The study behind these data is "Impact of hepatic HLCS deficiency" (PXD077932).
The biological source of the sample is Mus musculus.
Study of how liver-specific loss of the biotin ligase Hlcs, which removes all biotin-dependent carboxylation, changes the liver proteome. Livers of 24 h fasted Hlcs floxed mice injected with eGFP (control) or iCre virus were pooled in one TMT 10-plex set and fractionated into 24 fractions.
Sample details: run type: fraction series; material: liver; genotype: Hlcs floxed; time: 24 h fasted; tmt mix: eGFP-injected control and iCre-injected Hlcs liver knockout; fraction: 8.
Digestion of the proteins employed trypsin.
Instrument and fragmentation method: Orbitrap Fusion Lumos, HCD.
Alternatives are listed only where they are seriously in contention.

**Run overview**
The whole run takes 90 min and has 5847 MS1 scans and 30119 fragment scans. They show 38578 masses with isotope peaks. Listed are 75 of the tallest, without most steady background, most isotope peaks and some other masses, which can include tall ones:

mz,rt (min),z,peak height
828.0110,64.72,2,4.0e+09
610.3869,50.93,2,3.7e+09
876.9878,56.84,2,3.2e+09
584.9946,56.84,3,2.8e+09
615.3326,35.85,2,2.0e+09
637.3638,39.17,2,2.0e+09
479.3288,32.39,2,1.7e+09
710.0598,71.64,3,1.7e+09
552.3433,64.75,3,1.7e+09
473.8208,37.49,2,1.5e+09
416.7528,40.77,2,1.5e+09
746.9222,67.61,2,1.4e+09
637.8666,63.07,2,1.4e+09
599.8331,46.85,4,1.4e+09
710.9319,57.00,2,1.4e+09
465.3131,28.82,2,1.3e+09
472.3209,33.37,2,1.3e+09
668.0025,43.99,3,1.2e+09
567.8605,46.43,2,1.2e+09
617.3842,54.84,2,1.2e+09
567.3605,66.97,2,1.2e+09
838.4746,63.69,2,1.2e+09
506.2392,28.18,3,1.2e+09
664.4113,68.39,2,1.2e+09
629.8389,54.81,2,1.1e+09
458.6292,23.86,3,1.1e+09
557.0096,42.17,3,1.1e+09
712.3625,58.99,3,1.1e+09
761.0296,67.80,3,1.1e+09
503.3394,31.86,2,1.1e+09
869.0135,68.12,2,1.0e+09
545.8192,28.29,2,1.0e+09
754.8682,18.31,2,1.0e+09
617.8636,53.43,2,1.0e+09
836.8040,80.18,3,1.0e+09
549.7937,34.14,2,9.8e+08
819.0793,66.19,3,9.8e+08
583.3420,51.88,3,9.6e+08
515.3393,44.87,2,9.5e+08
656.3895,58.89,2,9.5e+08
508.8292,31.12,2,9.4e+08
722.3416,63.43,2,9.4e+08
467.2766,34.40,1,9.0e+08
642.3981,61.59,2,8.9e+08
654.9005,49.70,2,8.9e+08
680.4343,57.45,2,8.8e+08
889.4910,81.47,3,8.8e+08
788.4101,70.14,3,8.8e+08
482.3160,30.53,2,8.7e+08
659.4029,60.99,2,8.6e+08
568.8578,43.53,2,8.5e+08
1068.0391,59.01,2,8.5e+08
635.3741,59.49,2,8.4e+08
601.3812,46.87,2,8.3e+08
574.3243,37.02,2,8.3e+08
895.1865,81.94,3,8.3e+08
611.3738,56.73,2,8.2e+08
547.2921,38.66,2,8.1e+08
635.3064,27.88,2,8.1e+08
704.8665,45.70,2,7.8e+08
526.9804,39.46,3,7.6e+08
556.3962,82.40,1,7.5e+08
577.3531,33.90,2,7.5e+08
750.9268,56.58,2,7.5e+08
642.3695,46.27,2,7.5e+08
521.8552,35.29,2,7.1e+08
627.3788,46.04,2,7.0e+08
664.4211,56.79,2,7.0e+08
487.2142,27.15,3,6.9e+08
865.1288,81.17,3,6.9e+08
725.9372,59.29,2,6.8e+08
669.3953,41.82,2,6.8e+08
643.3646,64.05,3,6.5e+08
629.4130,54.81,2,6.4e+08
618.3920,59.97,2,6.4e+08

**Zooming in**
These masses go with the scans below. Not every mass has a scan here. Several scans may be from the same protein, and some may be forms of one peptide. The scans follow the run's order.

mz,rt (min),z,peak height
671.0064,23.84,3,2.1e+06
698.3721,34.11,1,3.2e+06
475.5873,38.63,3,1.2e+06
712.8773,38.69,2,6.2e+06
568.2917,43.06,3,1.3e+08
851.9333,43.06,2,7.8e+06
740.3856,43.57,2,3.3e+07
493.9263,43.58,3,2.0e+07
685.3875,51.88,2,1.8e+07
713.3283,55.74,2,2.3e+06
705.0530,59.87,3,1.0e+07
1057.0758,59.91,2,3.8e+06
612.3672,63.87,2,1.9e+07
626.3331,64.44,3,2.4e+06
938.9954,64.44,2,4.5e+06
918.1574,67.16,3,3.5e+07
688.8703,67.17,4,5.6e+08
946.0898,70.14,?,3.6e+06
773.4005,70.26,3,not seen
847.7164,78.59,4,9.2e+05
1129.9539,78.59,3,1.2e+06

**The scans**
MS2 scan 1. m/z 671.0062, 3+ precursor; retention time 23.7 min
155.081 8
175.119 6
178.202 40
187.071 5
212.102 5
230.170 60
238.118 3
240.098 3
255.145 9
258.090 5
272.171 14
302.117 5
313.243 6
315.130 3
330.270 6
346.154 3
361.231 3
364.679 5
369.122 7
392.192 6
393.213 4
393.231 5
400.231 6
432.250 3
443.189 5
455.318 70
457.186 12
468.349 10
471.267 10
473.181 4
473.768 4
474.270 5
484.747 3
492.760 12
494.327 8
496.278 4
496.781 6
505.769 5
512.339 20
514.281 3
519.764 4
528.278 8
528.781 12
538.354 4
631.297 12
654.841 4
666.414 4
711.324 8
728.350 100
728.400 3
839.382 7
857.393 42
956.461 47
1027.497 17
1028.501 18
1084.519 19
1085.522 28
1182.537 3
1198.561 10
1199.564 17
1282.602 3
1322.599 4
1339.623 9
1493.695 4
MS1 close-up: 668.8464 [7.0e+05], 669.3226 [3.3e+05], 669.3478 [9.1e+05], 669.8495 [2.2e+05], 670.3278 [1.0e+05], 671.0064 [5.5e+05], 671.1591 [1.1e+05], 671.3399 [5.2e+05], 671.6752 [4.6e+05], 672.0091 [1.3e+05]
Best hit: K[+229.1629]PGPGM[+15.9949]NGAVEPC[+57.0215]AQPR
ID confidence: very high, 98%
Peaks accounted for: int(PG) 155.081, y(1)+ 175.119, int(GPG) 212.102, whole tag 230.170, y(2)-NH3+ 255.145, int(PC[+57.0215]) 258.090, y(2)+ 272.171, int(PGM[+15.9949]) 302.117, a(1)+ 330.270, y(6)++ 364.679, y(3)+ 400.231, b(2)+ 455.318, int(PC[+57.0215]AQ) 457.186, y(4)+ 471.267, int(PGM[+15.9949]NG) 473.181, b(8)++ 492.760, b(3)-H2O+ 494.327, b(3)+ 512.339, b(9)-NH3++ 519.764, b(9)++ 528.278, y(5)+ 631.297, b(5)+ 666.414, y(6)-NH3+ 711.324, y(6)+ 728.350, y(7)-H2O+ 839.382, y(7)+ 857.393, y(8)+ 956.461, y(9)+ 1027.497, y(9)+ 13C 1028.501, y(10)+ 1084.519, y(11)+ 1198.561

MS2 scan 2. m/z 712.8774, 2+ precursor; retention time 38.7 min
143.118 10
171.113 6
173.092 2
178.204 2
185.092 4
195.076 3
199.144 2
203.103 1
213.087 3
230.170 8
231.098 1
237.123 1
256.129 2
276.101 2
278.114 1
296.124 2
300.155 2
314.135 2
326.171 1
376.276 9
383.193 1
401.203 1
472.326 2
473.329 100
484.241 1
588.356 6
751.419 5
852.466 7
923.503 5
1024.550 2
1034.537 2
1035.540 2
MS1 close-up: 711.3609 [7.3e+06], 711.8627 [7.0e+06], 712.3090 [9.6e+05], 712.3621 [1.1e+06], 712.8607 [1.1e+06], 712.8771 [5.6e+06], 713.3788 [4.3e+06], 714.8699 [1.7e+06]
Best hit: GLETTATYDPK[+229.1629]
ID confidence: very high, 99%
Peaks accounted for: a(2)+ 143.118, b(2)+ 171.113, int(TA) 173.092, int(DP-CO) 185.092, int(TT) 203.103, int(DP) 213.087, whole tag 230.170, int(ET) 231.098, b(3)+ 300.155, y(1)+ 376.276, b(4)-H2O+ 383.193, b(4)+ 401.203, y(2)+ 473.329, b(5)-H2O+ 484.241, y(3)+ 588.356, y(4)+ 751.419, y(5)+ 852.466, y(6)+ 923.503, y(7)+ 1024.550

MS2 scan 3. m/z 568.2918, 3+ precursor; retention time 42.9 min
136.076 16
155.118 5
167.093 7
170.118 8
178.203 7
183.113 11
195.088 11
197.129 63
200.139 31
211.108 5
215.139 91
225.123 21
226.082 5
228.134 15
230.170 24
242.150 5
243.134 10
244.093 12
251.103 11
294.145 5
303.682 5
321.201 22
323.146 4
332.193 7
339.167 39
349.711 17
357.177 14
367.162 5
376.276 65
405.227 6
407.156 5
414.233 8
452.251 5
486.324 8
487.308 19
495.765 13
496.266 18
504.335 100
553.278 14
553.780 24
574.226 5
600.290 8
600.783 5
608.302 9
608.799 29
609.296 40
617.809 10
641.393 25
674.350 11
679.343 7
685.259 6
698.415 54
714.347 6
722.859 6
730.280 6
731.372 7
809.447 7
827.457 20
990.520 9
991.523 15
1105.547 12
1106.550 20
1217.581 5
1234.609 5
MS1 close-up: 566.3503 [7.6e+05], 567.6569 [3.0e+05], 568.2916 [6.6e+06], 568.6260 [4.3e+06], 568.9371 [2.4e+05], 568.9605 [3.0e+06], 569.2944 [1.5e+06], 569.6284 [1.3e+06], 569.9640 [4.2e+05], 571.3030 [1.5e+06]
Best hit: EINLQDYEGHQK[+229.1629]
ID confidence: very high, 99%
Peaks accounted for: immonium Y 136.076, int(GH-CO) 167.093, int(GH) 195.088, int(IN-CO) 200.139, a(2)+ 215.139, b(2)-H2O+ 225.123, int(IN) 228.134, whole tag 230.170, int(LQ) 242.150, b(2)+ 243.134, int(QD) 244.093, y(3)++ 321.201, int(GHQ) 323.146, b(3)-H2O+ 339.167, y(4)++ 349.711, b(3)+ 357.177, y(1)+ 376.276, y(5)-H2O++ 405.227, int(QDY) 407.156, y(5)++ 414.233, b(4)-H2O+ 452.251, y(2)-H2O+ 486.324, y(2)-NH3+ 487.308, y(6)++ 495.765, y(2)+ 504.335, y(7)++ 553.278, y(8)-H2O++ 608.302, y(8)-NH3++ 608.799, y(8)-NH3++ 13C 609.296, y(3)+ 641.393, y(4)+ 698.415, y(5)-H2O+ 809.447, y(5)+ 827.457, y(6)+ 990.520, y(7)+ 1105.547

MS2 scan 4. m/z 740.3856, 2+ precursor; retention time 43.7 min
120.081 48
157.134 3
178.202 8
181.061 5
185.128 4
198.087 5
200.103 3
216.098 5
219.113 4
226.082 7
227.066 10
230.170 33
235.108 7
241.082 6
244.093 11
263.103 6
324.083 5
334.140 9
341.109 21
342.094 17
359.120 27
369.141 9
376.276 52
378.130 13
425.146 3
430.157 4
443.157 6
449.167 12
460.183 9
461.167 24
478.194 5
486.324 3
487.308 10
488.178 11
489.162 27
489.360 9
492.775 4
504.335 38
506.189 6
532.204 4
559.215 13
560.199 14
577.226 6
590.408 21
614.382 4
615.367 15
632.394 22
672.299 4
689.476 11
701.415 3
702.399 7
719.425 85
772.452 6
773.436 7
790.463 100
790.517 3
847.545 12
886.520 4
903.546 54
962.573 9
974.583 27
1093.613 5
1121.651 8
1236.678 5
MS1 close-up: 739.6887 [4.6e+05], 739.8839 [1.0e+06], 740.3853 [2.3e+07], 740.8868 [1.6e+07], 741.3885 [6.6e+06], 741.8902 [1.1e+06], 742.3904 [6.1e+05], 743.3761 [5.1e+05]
Best hit: QDDFALASQQK[+229.1629]
ID confidence: very high, 99%
Peaks accounted for: immonium F 120.081, int(AL-CO) 157.134, int(AL) 185.128, a(2)+ 216.098, int(FA) 219.113, b(2)-H2O+ 226.082, b(2)-NH3+ 227.066, whole tag 230.170, int(DF-CO) 235.108, b(2)+ 244.093, int(DF) 263.103, int(DFA) 334.140, b(3)-H2O+ 341.109, b(3)-NH3+ 342.094, b(3)+ 359.120, y(1)+ 376.276, int(DDF) 378.130, int(DDFA) 449.167, a(4)+ 478.194, y(2)-H2O+ 486.324, y(2)-NH3+ 487.308, b(4)-H2O+ 488.178, b(4)-NH3+ 489.162, y(2)+ 504.335, b(4)+ 506.189, b(5)-H2O+ 559.215, b(5)-NH3+ 560.199, b(5)+ 577.226, y(3)-H2O+ 614.382, y(3)-NH3+ 615.367, y(3)+ 632.394, b(6)-H2O+ 672.299, y(4)-H2O+ 701.415, y(4)-NH3+ 702.399, y(4)+ 719.425, y(5)-H2O+ 772.452, y(5)-NH3+ 773.436, y(5)+ 790.463, y(6)-NH3+ 886.520, y(6)+ 903.546, y(7)+ 974.583, y(8)+ 1121.651, y(9)+ 1236.678

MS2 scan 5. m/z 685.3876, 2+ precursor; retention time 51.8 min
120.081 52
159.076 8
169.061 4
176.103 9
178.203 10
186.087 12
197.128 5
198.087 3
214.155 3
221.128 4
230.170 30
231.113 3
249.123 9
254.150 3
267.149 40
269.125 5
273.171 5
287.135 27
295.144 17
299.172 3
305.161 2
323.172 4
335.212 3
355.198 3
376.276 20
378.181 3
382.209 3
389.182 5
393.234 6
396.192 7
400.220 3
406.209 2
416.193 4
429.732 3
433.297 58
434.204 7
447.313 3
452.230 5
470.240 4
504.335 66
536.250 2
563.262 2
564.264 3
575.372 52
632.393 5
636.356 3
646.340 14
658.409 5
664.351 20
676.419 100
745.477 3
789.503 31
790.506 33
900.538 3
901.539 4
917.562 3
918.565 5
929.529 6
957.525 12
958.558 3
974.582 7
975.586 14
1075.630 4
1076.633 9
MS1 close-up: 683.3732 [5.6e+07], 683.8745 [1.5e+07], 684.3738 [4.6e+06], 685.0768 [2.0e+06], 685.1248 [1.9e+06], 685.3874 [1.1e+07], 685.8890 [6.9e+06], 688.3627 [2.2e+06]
Best hit: FFTGQITAAGK[+229.1629]
ID confidence: very high, 99%
Peaks accounted for: immonium F 120.081, int(TG) 159.076, int(GQ) 186.087, int(FT-CO) 221.128, whole tag 230.170, int(FT-H2O) 231.113, int(FT) 249.123, a(2)+ 267.149, int(TGQ-H2O) 269.125, int(TGQ) 287.135, b(2)+ 295.144, int(GQI) 299.172, y(1)+ 376.276, b(3)-H2O+ 378.181, b(3)+ 396.192, int(TGQI) 400.220, y(2)+ 433.297, int(FTGQ) 434.204, y(3)+ 504.335, b(5)-H2O+ 563.262, y(4)+ 575.372, y(5)-H2O+ 658.409, y(5)+ 676.419, y(6)+ 789.503, y(7)-NH3+ 900.538, y(7)+ 917.562, y(8)+ 974.582, y(9)+ 1075.630

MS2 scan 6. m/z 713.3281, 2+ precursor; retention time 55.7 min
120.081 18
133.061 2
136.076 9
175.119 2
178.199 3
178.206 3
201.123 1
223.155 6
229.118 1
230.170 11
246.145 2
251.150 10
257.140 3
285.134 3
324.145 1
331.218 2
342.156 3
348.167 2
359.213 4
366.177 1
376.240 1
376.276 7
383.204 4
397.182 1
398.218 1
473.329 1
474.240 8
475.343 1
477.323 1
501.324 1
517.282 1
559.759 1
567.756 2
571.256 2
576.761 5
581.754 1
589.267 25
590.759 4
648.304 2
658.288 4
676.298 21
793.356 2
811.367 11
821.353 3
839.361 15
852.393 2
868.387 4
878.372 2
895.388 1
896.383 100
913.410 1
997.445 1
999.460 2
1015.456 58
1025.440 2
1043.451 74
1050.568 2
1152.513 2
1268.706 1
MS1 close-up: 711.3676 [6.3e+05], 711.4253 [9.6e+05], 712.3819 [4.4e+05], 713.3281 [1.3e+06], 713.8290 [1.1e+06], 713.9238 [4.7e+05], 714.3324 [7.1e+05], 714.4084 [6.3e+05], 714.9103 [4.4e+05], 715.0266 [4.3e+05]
Best hit: [+229.1629]-EDDSYGFHLN
ID confidence: very high, 99%
Peaks accounted for: immonium F 120.081, y(1)+ 133.061, immonium Y 136.076, int(HL-CO) 223.155, y(2)-NH3+ 229.118, whole tag 230.170, y(2)+ 246.145, int(HL) 251.150, int(FH-CO) 257.140, int(FH) 285.134, a(1)+ 331.218, int(GFH) 342.156, b(1)+ 359.213, y(3)-NH3+ 366.177, y(3)+ 383.204, int(FHL) 398.218, b(2)+ 474.240, b(3)-H2O+ 571.256, b(8)-H2O++ 581.754, b(3)+ 589.267, b(8)++ 590.759, a(4)+ 648.304, b(4)-H2O+ 658.288, b(4)+ 676.298, a(5)+ 811.367, b(5)-H2O+ 821.353, b(5)+ 839.361, a(6)+ 868.387, b(6)-H2O+ 878.372, b(6)+ 896.383, a(7)+ 1015.456, b(7)-H2O+ 1025.440, b(7)+ 1043.451

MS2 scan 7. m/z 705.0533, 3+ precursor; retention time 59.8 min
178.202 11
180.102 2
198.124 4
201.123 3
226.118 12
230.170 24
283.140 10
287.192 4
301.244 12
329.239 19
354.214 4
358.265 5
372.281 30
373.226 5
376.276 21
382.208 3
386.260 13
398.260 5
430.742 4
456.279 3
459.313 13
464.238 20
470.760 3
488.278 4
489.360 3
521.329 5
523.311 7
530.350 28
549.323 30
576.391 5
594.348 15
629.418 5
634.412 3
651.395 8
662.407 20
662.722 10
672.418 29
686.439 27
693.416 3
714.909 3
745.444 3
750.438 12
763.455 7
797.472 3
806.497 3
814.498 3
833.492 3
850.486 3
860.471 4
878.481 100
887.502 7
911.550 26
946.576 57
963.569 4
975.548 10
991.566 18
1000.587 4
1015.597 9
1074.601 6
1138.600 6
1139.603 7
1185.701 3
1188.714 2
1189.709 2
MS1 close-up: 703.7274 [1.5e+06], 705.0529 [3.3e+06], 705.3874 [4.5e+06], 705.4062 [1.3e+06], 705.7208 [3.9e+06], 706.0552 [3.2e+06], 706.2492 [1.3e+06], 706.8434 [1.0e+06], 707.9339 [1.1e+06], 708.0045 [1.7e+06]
Best hit: [+229.1629]-GVYLTDIM[+15.9949]PQGVAM[+15.9949]K[+229.1629]
ID confidence: high, 90%
Runners-up: [+229.1629]-GVYLTDIM[+15.9949]QPGVAM[+15.9949]K[+229.1629] [very low, 5%]
These differ by one swap of neighbours.
Peaks accounted for, assuming the first: whole tag 230.170, int(PQG) 283.140, b(1)+ 287.192, a(2)+ 358.265, y(1)+ 376.276, int(PQGV) 382.208, b(2)+ 386.260, y(7)-CH4SO++ 456.279, y(2)-CH4SO+ 459.313, y(7)++ 488.278, a(3)+ 521.329, y(2)+ 523.311, y(3)-CH4SO+ 530.350, b(3)+ 549.323, y(3)+ 594.348, y(4)-CH4SO+ 629.418, a(4)+ 634.412, b(4)+ 662.407, y(5)-CH4SO+ 686.439, y(4)+ 693.416, b(5)-H2O+ 745.444, y(5)+ 750.438, b(5)+ 763.455, y(6)-CH4SO+ 814.498, a(6)+ 850.486, b(6)-H2O+ 860.471, b(6)+ 878.481, y(7)-CH4SO+ 911.550, a(7)+ 963.569, y(7)+ 975.548, b(7)+ 991.566, b(8)-CH4SO+ 1074.601, b(8)+ 1138.600, b(8)+ 13C 1139.603

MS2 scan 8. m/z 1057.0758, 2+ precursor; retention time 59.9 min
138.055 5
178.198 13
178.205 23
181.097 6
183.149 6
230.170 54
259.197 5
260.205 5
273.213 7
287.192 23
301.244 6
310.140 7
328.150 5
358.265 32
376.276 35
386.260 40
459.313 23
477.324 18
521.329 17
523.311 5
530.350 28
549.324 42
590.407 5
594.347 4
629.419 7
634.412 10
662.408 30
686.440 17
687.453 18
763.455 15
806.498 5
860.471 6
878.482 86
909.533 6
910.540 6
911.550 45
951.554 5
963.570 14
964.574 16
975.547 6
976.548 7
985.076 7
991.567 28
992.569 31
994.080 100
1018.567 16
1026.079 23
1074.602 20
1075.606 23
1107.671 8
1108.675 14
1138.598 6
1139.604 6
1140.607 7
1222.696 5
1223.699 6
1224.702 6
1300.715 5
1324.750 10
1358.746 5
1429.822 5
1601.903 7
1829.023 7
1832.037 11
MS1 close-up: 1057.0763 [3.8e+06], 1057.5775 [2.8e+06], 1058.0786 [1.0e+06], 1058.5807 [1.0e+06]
The same neutral mass as scan 7, at another charge and at about the same time. Recurring here: scan 7's b(5)+, b(6)+, b(7)+, b(8)+, y(1)+, y(2)+, y(3)+ and y(7)+.
Best hit: [+229.1629]-GVYLTDIM[+15.9949]PQGVAM[+15.9949]K[+229.1629]
ID confidence: moderate, 65%
Runners-up: [+229.1629]-GVYLTDIM[+15.9949]QPGVAM[+15.9949]K[+229.1629] [very low, 30%]
These differ by one swap of neighbours.
Peaks accounted for, assuming the first: whole tag 230.170, a(1)+ 259.197, b(1)+ 287.192, a(2)+ 358.265, y(1)+ 376.276, b(2)+ 386.260, y(2)-CH4SO+ 459.313, a(3)+ 521.329, y(2)+ 523.311, y(3)-CH4SO+ 530.350, b(3)+ 549.324, y(3)+ 594.347, y(4)-CH4SO+ 629.419, a(4)+ 634.412, b(4)+ 662.408, y(5)-CH4SO+ 686.440, b(5)+ 763.455, b(6)-H2O+ 860.471, b(6)+ 878.482, y(7)-CH4SO+ 911.550, a(7)+ 963.570, a(7)+ 13C 964.574, y(7)+ 975.547, y(7)+ 13C 976.548, b(7)+ 991.567, b(7)+ 13C 992.569, b(8)-CH4SO+ 1074.602, b(8)-CH4SO+ 13C 1075.606, b(8)+ 1138.598, b(8)+ 13C 1139.604, b(8)+ 13C2 1140.607

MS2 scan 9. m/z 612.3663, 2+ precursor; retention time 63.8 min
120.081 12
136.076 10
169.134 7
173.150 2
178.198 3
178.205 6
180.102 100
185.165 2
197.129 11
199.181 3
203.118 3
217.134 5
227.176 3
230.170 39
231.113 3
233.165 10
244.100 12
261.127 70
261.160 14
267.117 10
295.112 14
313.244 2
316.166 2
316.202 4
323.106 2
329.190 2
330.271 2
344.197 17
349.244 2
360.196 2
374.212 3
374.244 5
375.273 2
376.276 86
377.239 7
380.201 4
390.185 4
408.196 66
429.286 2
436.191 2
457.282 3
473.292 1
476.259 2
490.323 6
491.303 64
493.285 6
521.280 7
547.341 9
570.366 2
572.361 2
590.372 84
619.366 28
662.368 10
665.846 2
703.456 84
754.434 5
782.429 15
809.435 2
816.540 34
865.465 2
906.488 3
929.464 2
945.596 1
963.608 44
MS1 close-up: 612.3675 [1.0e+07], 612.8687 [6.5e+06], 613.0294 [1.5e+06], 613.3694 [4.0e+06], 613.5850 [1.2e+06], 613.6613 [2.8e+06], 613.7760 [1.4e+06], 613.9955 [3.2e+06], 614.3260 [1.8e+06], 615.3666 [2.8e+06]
Best hit: IM[+15.9949]FLLVDK[+229.1629]
ID confidence: very high, 99%
Peaks accounted for: immonium F 120.081, b(2)-CH4SO+ 197.129, int(LL-CO) 199.181, int(LL) 227.176, whole tag 230.170, int(FL-CO) 233.165, b(2)+ 261.127, int(FL) 261.160, int(M[+15.9949]F-CO) 267.117, int(M[+15.9949]F) 295.112, b(3)-CH4SO+ 344.197, int(FLL) 374.244, y(1)+ 376.276, a(3)+ 380.201, b(3)-H2O+ 390.185, b(3)+ 408.196, b(4)-CH4SO+ 457.282, y(2)-H2O+ 473.292, y(2)+ 491.303, a(4)+ 493.285, b(4)+ 521.280, b(5)-CH4SO+ 570.366, y(3)-H2O+ 572.361, y(3)+ 590.372, y(4)+ 703.456, y(5)+ 816.540, y(6)-H2O+ 945.596, y(6)+ 963.608

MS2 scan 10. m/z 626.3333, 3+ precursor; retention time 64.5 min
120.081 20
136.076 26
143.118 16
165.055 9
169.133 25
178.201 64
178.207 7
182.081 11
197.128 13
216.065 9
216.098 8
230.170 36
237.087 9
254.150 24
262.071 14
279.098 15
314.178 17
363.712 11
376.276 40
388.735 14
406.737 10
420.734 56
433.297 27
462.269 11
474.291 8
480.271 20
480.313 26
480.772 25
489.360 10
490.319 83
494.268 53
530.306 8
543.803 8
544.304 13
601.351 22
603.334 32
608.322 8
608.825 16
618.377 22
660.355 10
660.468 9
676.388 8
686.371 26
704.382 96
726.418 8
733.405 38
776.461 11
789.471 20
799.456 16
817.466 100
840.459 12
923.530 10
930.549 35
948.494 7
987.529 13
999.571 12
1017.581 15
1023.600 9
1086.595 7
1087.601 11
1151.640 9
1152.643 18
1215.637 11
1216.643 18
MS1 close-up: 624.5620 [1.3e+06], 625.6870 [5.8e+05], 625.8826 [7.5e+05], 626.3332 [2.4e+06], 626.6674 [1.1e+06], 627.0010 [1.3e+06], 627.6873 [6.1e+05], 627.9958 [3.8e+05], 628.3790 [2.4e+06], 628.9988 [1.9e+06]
Best hit: [+229.1629]-LHM[+15.9949]VNFVEPVGLNY
ID confidence: very high, 99%
Peaks accounted for: immonium F 120.081, immonium Y 136.076, y(1)+ 182.081, whole tag 230.170, int(PVG) 254.150, y(2)-NH3+ 279.098, b(3)++ 314.178, b(4)++ 363.712, b(5)++ 420.734, b(2)+ 480.313, b(6)++ 494.268, b(7)++ 543.803, b(8)++ 608.322, b(4)+ 726.418, b(5)-CH4SO+ 776.461, b(5)+ 840.459, b(6)-CH4SO+ 923.530, b(6)+ 987.529, b(7)+ 1086.595, b(8)-CH4SO+ 1151.640, b(8)+ 1215.637

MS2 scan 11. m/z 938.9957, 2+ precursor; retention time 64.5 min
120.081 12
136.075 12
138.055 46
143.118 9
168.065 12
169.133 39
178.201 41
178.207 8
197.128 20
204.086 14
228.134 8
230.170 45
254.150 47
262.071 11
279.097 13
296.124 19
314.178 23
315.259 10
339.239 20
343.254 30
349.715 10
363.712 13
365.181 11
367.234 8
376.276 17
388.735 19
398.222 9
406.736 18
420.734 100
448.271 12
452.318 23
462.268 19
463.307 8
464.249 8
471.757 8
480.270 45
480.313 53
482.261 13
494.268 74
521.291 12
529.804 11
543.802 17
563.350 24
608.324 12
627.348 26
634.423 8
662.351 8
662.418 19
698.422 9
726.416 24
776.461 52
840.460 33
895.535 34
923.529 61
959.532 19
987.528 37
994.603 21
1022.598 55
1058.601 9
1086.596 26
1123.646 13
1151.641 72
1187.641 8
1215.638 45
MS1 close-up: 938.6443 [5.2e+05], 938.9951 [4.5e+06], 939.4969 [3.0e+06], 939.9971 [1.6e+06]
Same neutral mass as scan 10, in a different charge state and at about the same time. Recurring here: scan 10's b(2)+, b(4)+, b(5)+, b(6)+, b(7)+, b(7)++, b(8)+ and b(8)++.
Best hit: [+229.1629]-LHM[+15.9949]VNFVEPVGLNY
ID confidence: very high, 99%
Peaks accounted for: immonium F 120.081, immonium Y 136.075, whole tag 230.170, int(PVG) 254.150, y(2)-NH3+ 279.097, y(2)+ 296.124, a(1)+ 315.259, b(1)+ 343.254, int(PVGL) 367.234, a(2)+ 452.318, b(2)+ 480.313, b(7)++ 543.802, b(3)-CH4SO+ 563.350, b(8)++ 608.324, b(3)+ 627.348, y(6)+ 662.351, b(4)-CH4SO+ 662.418, a(4)+ 698.422, b(4)+ 726.416, b(5)-CH4SO+ 776.461, b(5)+ 840.460, b(6)-CH4SO+ 923.529, a(6)+ 959.532, b(6)+ 987.528, b(7)-CH4SO+ 1022.598, a(7)+ 1058.601, b(7)+ 1086.596, b(8)-CH4SO+ 1151.641, a(8)+ 1187.641, b(8)+ 1215.638

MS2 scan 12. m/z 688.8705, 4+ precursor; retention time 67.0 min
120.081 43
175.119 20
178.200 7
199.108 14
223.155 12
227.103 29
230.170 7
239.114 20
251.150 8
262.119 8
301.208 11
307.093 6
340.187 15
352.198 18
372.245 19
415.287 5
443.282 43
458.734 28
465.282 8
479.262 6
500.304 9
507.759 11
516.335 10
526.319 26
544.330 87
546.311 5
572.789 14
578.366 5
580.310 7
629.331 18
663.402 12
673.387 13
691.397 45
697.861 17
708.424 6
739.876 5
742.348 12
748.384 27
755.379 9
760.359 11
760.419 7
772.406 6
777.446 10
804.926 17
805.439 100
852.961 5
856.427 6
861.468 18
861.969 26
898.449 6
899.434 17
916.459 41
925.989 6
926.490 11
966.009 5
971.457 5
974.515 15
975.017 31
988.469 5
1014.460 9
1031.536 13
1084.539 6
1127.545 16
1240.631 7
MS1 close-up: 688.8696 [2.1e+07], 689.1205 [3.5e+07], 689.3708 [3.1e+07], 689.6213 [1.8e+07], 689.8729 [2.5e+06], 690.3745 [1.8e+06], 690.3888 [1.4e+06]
Best hit: [+229.1629]-AAATFNPELITHILDGSPENTRR
ID confidence: very high, 99%
Peaks accounted for: immonium F 120.081, y(1)+ 175.119, int(PE-CO) 199.108, int(HI-CO) 223.155, int(PE) 227.103, whole tag 230.170, int(TH) 239.114, int(HI) 251.150, int(FN) 262.119, b(1)+ 301.208, int(PEL) 340.187, int(ITH) 352.198, b(2)+ 372.245, a(3)+ 415.287, b(3)+ 443.282, y(8)++ 458.734, int(LITH) 465.282, int(HILD) 479.262, a(4)+ 516.335, b(4)-H2O+ 526.319, b(4)+ 544.330, y(4)+ 546.311, y(10)++ 572.789, y(11)++ 629.331, a(5)+ 663.402, b(5)-H2O+ 673.387, b(5)+ 691.397, y(12)++ 697.861, y(13)-NH3++ 739.876, y(13)++ 748.384, y(6)-NH3+ 755.379, y(6)+ 772.406, a(6)+ 777.446, y(14)++ 804.926, b(6)+ 805.439, y(15)-NH3++ 852.961, y(15)++ 861.468, y(15)++ 13C 861.969, y(8)-H2O+ 898.449, y(8)-NH3+ 899.434, y(8)+ 916.459, y(16)++ 925.989, y(16)++ 13C 926.490, y(17)-NH3++ 966.009, y(17)++ 974.515, y(17)++ 13C 975.017, y(9)-NH3+ 1014.460, b(8)+ 1031.536, y(10)-NH3+ 1127.545, y(11)-NH3+ 1240.631

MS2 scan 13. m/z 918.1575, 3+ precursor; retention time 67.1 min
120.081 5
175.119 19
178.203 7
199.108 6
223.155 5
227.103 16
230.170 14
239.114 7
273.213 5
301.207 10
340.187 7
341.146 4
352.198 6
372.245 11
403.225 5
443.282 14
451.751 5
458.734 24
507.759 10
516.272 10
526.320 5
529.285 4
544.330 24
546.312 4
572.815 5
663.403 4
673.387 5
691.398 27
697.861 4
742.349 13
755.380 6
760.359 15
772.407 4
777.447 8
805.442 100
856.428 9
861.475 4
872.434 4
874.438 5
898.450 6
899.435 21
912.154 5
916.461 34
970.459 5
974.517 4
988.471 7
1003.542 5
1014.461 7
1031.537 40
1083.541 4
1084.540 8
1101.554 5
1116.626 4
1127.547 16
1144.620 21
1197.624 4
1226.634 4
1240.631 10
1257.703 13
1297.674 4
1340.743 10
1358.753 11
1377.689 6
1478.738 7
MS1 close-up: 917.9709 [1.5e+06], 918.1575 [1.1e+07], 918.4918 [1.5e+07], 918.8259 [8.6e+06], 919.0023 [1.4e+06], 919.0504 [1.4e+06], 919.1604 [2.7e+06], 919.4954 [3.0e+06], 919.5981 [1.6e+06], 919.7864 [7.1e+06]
Same neutral mass as scan 12, in a different charge state and at about the same time. Shared peaks include that scan's y(1)+, y(4)+, y(6)+, y(8)+, y(8)++, y(12)++, y(15)++ and y(17)++.
Best hit: [+229.1629]-AAATFNPELITHILDGSPENTRR
ID confidence: very high, 99%
Peaks accounted for: immonium F 120.081, y(1)+ 175.119, int(PE-CO) 199.108, int(PE) 227.103, whole tag 230.170, int(TH) 239.114, a(1)+ 273.213, b(1)+ 301.207, int(PEL) 340.187, int(NPE) 341.146, int(ITH) 352.198, b(2)+ 372.245, b(3)+ 443.282, y(8)++ 458.734, b(4)-H2O+ 526.320, y(4)-NH3+ 529.285, b(4)+ 544.330, y(4)+ 546.312, a(5)+ 663.403, b(5)-H2O+ 673.387, b(5)+ 691.398, y(12)++ 697.861, y(6)-NH3+ 755.380, y(6)+ 772.407, a(6)+ 777.447, b(6)+ 805.442, y(15)++ 861.475, y(8)-H2O+ 898.450, y(8)-NH3+ 899.435, precursor-H2O+++ 912.154, y(8)+ 916.461, y(17)++ 974.517, a(8)+ 1003.542, y(9)-NH3+ 1014.461, b(8)+ 1031.537, a(9)+ 1116.626, y(10)-NH3+ 1127.547, b(9)+ 1144.620, y(22)++ 1226.634, y(11)-NH3+ 1240.631, b(10)+ 1257.703, b(11)-H2O+ 1340.743, b(11)+ 1358.753, y(12)-NH3+ 1377.689, y(13)-NH3+ 1478.738

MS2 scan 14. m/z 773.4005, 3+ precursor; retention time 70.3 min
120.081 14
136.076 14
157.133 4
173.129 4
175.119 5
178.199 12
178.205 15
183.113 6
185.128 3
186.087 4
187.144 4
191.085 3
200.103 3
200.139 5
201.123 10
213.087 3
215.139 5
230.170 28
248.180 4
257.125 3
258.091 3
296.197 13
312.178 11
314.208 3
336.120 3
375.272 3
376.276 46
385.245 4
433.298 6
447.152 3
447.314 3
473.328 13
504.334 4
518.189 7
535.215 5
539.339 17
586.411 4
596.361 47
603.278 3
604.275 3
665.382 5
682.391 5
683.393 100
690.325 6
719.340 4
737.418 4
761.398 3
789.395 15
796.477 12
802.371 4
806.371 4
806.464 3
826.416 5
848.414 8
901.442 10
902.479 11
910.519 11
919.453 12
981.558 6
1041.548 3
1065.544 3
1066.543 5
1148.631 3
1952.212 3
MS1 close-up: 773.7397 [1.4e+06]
Best hit: VTIAQGYDALSSMANISGYK[+229.1629]
ID confidence: very high, 99%
Peaks accounted for: immonium Y 136.076, int(IA-CO) 157.133, a(2)+ 173.129, b(2)-H2O+ 183.113, int(IA) 185.128, int(QG) 186.087, int(TI-CO) 187.144, int(AQ) 200.103, b(2)+ 201.123, int(TI) 215.139, whole tag 230.170, int(AQG) 257.125, b(3)-H2O+ 296.197, b(3)+ 314.208, int(GYD) 336.120, y(1)+ 376.276, b(4)+ 385.245, y(2)+ 539.339, y(3)+ 596.361, y(4)-H2O+ 665.382, y(4)+ 683.393, y(5)+ 796.477, b(8)+ 848.414, b(9)-H2O+ 901.442, y(6)+ 910.519, b(9)+ 919.453, y(7)+ 981.558

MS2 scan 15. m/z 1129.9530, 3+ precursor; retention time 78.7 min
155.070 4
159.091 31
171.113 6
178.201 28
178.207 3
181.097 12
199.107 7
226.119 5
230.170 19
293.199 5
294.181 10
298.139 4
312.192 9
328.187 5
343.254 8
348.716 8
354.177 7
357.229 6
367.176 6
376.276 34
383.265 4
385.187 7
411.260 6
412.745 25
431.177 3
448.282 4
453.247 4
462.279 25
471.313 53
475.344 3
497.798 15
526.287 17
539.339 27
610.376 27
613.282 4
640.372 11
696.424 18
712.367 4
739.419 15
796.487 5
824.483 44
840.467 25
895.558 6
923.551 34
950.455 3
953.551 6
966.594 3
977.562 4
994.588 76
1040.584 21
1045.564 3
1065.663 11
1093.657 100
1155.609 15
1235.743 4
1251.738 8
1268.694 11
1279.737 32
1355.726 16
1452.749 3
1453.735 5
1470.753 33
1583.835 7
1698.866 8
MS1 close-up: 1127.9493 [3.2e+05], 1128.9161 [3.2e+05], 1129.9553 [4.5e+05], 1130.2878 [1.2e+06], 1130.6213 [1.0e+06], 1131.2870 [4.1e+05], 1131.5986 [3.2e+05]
Best hit: [+229.1629]-IQPQQVAVWPTLVDIN[+0.9840]SLDSLTEAYK[+229.1629]
ID confidence: very high, 99%
Peaks accounted for: immonium W 159.091, int(VA) 171.113, int(PT-H2O) 181.097, int(PT) 199.107, int(QP) 226.119, whole tag 230.170, int(PTL-H2O) 294.181, int(PTL) 312.192, int(LVD) 328.187, b(1)+ 343.254, int(QPQ) 354.177, int(WPT-H2O) 367.176, y(1)+ 376.276, int(WPT) 385.187, int(PTLV) 411.260, int(DIN[+0.9840]S) 431.177, int(PQQV) 453.247, b(2)+ 471.313, int(PTLVD) 526.287, y(2)+ 539.339, y(3)+ 610.376, b(4)+ 696.424, y(4)+ 739.419, a(5)+ 796.487, b(5)+ 824.483, y(5)+ 840.467, a(6)+ 895.558, b(6)+ 923.551, y(6)+ 953.551, a(7)+ 966.594, b(7)-NH3+ 977.562, b(7)+ 994.588, y(7)+ 1040.584, a(8)+ 1065.663, b(8)+ 1093.657, y(8)+ 1155.609, a(9)+ 1251.738, y(9)+ 1268.694, b(9)+ 1279.737, y(10)+ 1355.726, y(11)-H2O+ 1452.749, y(11)-NH3+ 1453.735, y(11)+ 1470.753, y(12)+ 1583.835, y(13)+ 1698.866

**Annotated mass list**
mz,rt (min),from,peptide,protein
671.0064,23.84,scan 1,K[+229.1629]PGPGM[+15.9949]NGAVEPC[+57.0215]AQPR,Pdzk1
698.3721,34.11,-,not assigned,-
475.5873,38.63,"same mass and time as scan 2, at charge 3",GLETTATYDPK[+229.1629],Acox1
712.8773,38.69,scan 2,GLETTATYDPK[+229.1629],Acox1
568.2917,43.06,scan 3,EINLQDYEGHQK[+229.1629],Fga
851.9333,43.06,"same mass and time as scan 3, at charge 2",EINLQDYEGHQK[+229.1629],Fga
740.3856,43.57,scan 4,QDDFALASQQK[+229.1629],Acaa1a
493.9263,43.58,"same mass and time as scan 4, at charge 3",QDDFALASQQK[+229.1629],Acaa1a
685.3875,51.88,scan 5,FFTGQITAAGK[+229.1629],Nnt
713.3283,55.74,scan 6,[+229.1629]-EDDSYGFHLN,Pdzk1
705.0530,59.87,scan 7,[+229.1629]-GVYLTDIM[+15.9949]PQGVAM[+15.9949]K[+229.1629],Pdzk1
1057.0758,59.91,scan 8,[+229.1629]-GVYLTDIM[+15.9949]PQGVAM[+15.9949]K[+229.1629] (uncertain),"Pdzk1, if the peptide is right"
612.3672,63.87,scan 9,IM[+15.9949]FLLVDK[+229.1629],Pdzk1
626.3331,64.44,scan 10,[+229.1629]-LHM[+15.9949]VNFVEPVGLNY,Acox1
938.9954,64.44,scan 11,[+229.1629]-LHM[+15.9949]VNFVEPVGLNY,Acox1
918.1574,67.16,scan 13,[+229.1629]-AAATFNPELITHILDGSPENTRR,Acox1
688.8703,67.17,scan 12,[+229.1629]-AAATFNPELITHILDGSPENTRR,Acox1
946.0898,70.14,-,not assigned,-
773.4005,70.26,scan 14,VTIAQGYDALSSMANISGYK[+229.1629],Nnt
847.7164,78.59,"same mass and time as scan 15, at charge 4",[+229.1629]-IQPQQVAVWPTLVDIN[+0.9840]SLDSLTEAYK[+229.1629],Acox1
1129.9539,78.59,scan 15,[+229.1629]-IQPQQVAVWPTLVDIN[+0.9840]SLDSLTEAYK[+229.1629],Acox1

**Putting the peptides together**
- Scans 1, 6, 7 and 9: 4 peptides of Na(+)/H(+) exchange regulatory cofactor NHE-RF3 (Pdzk1, Q9JIL4). These scans cover residues 118-134, 157-171, 207-214 and 384-393 of its 519 residues. Scan 8 may belong here too.
- Scans 2, 10, 11, 12, 13 and 15: 4 peptides of Peroxisomal acyl-coenzyme A oxidase 1 (Acox1, Q9R0H0). These scans cover residues 10-32, 91-104, 149-159 and 463-488 of its 661 residues.
- Scans 5 and 14: 2 peptides of NAD(P) transhydrogenase, mitochondrial (Nnt, Q61941). These scans cover residues 183-202 and 214-224 of its 1086 residues.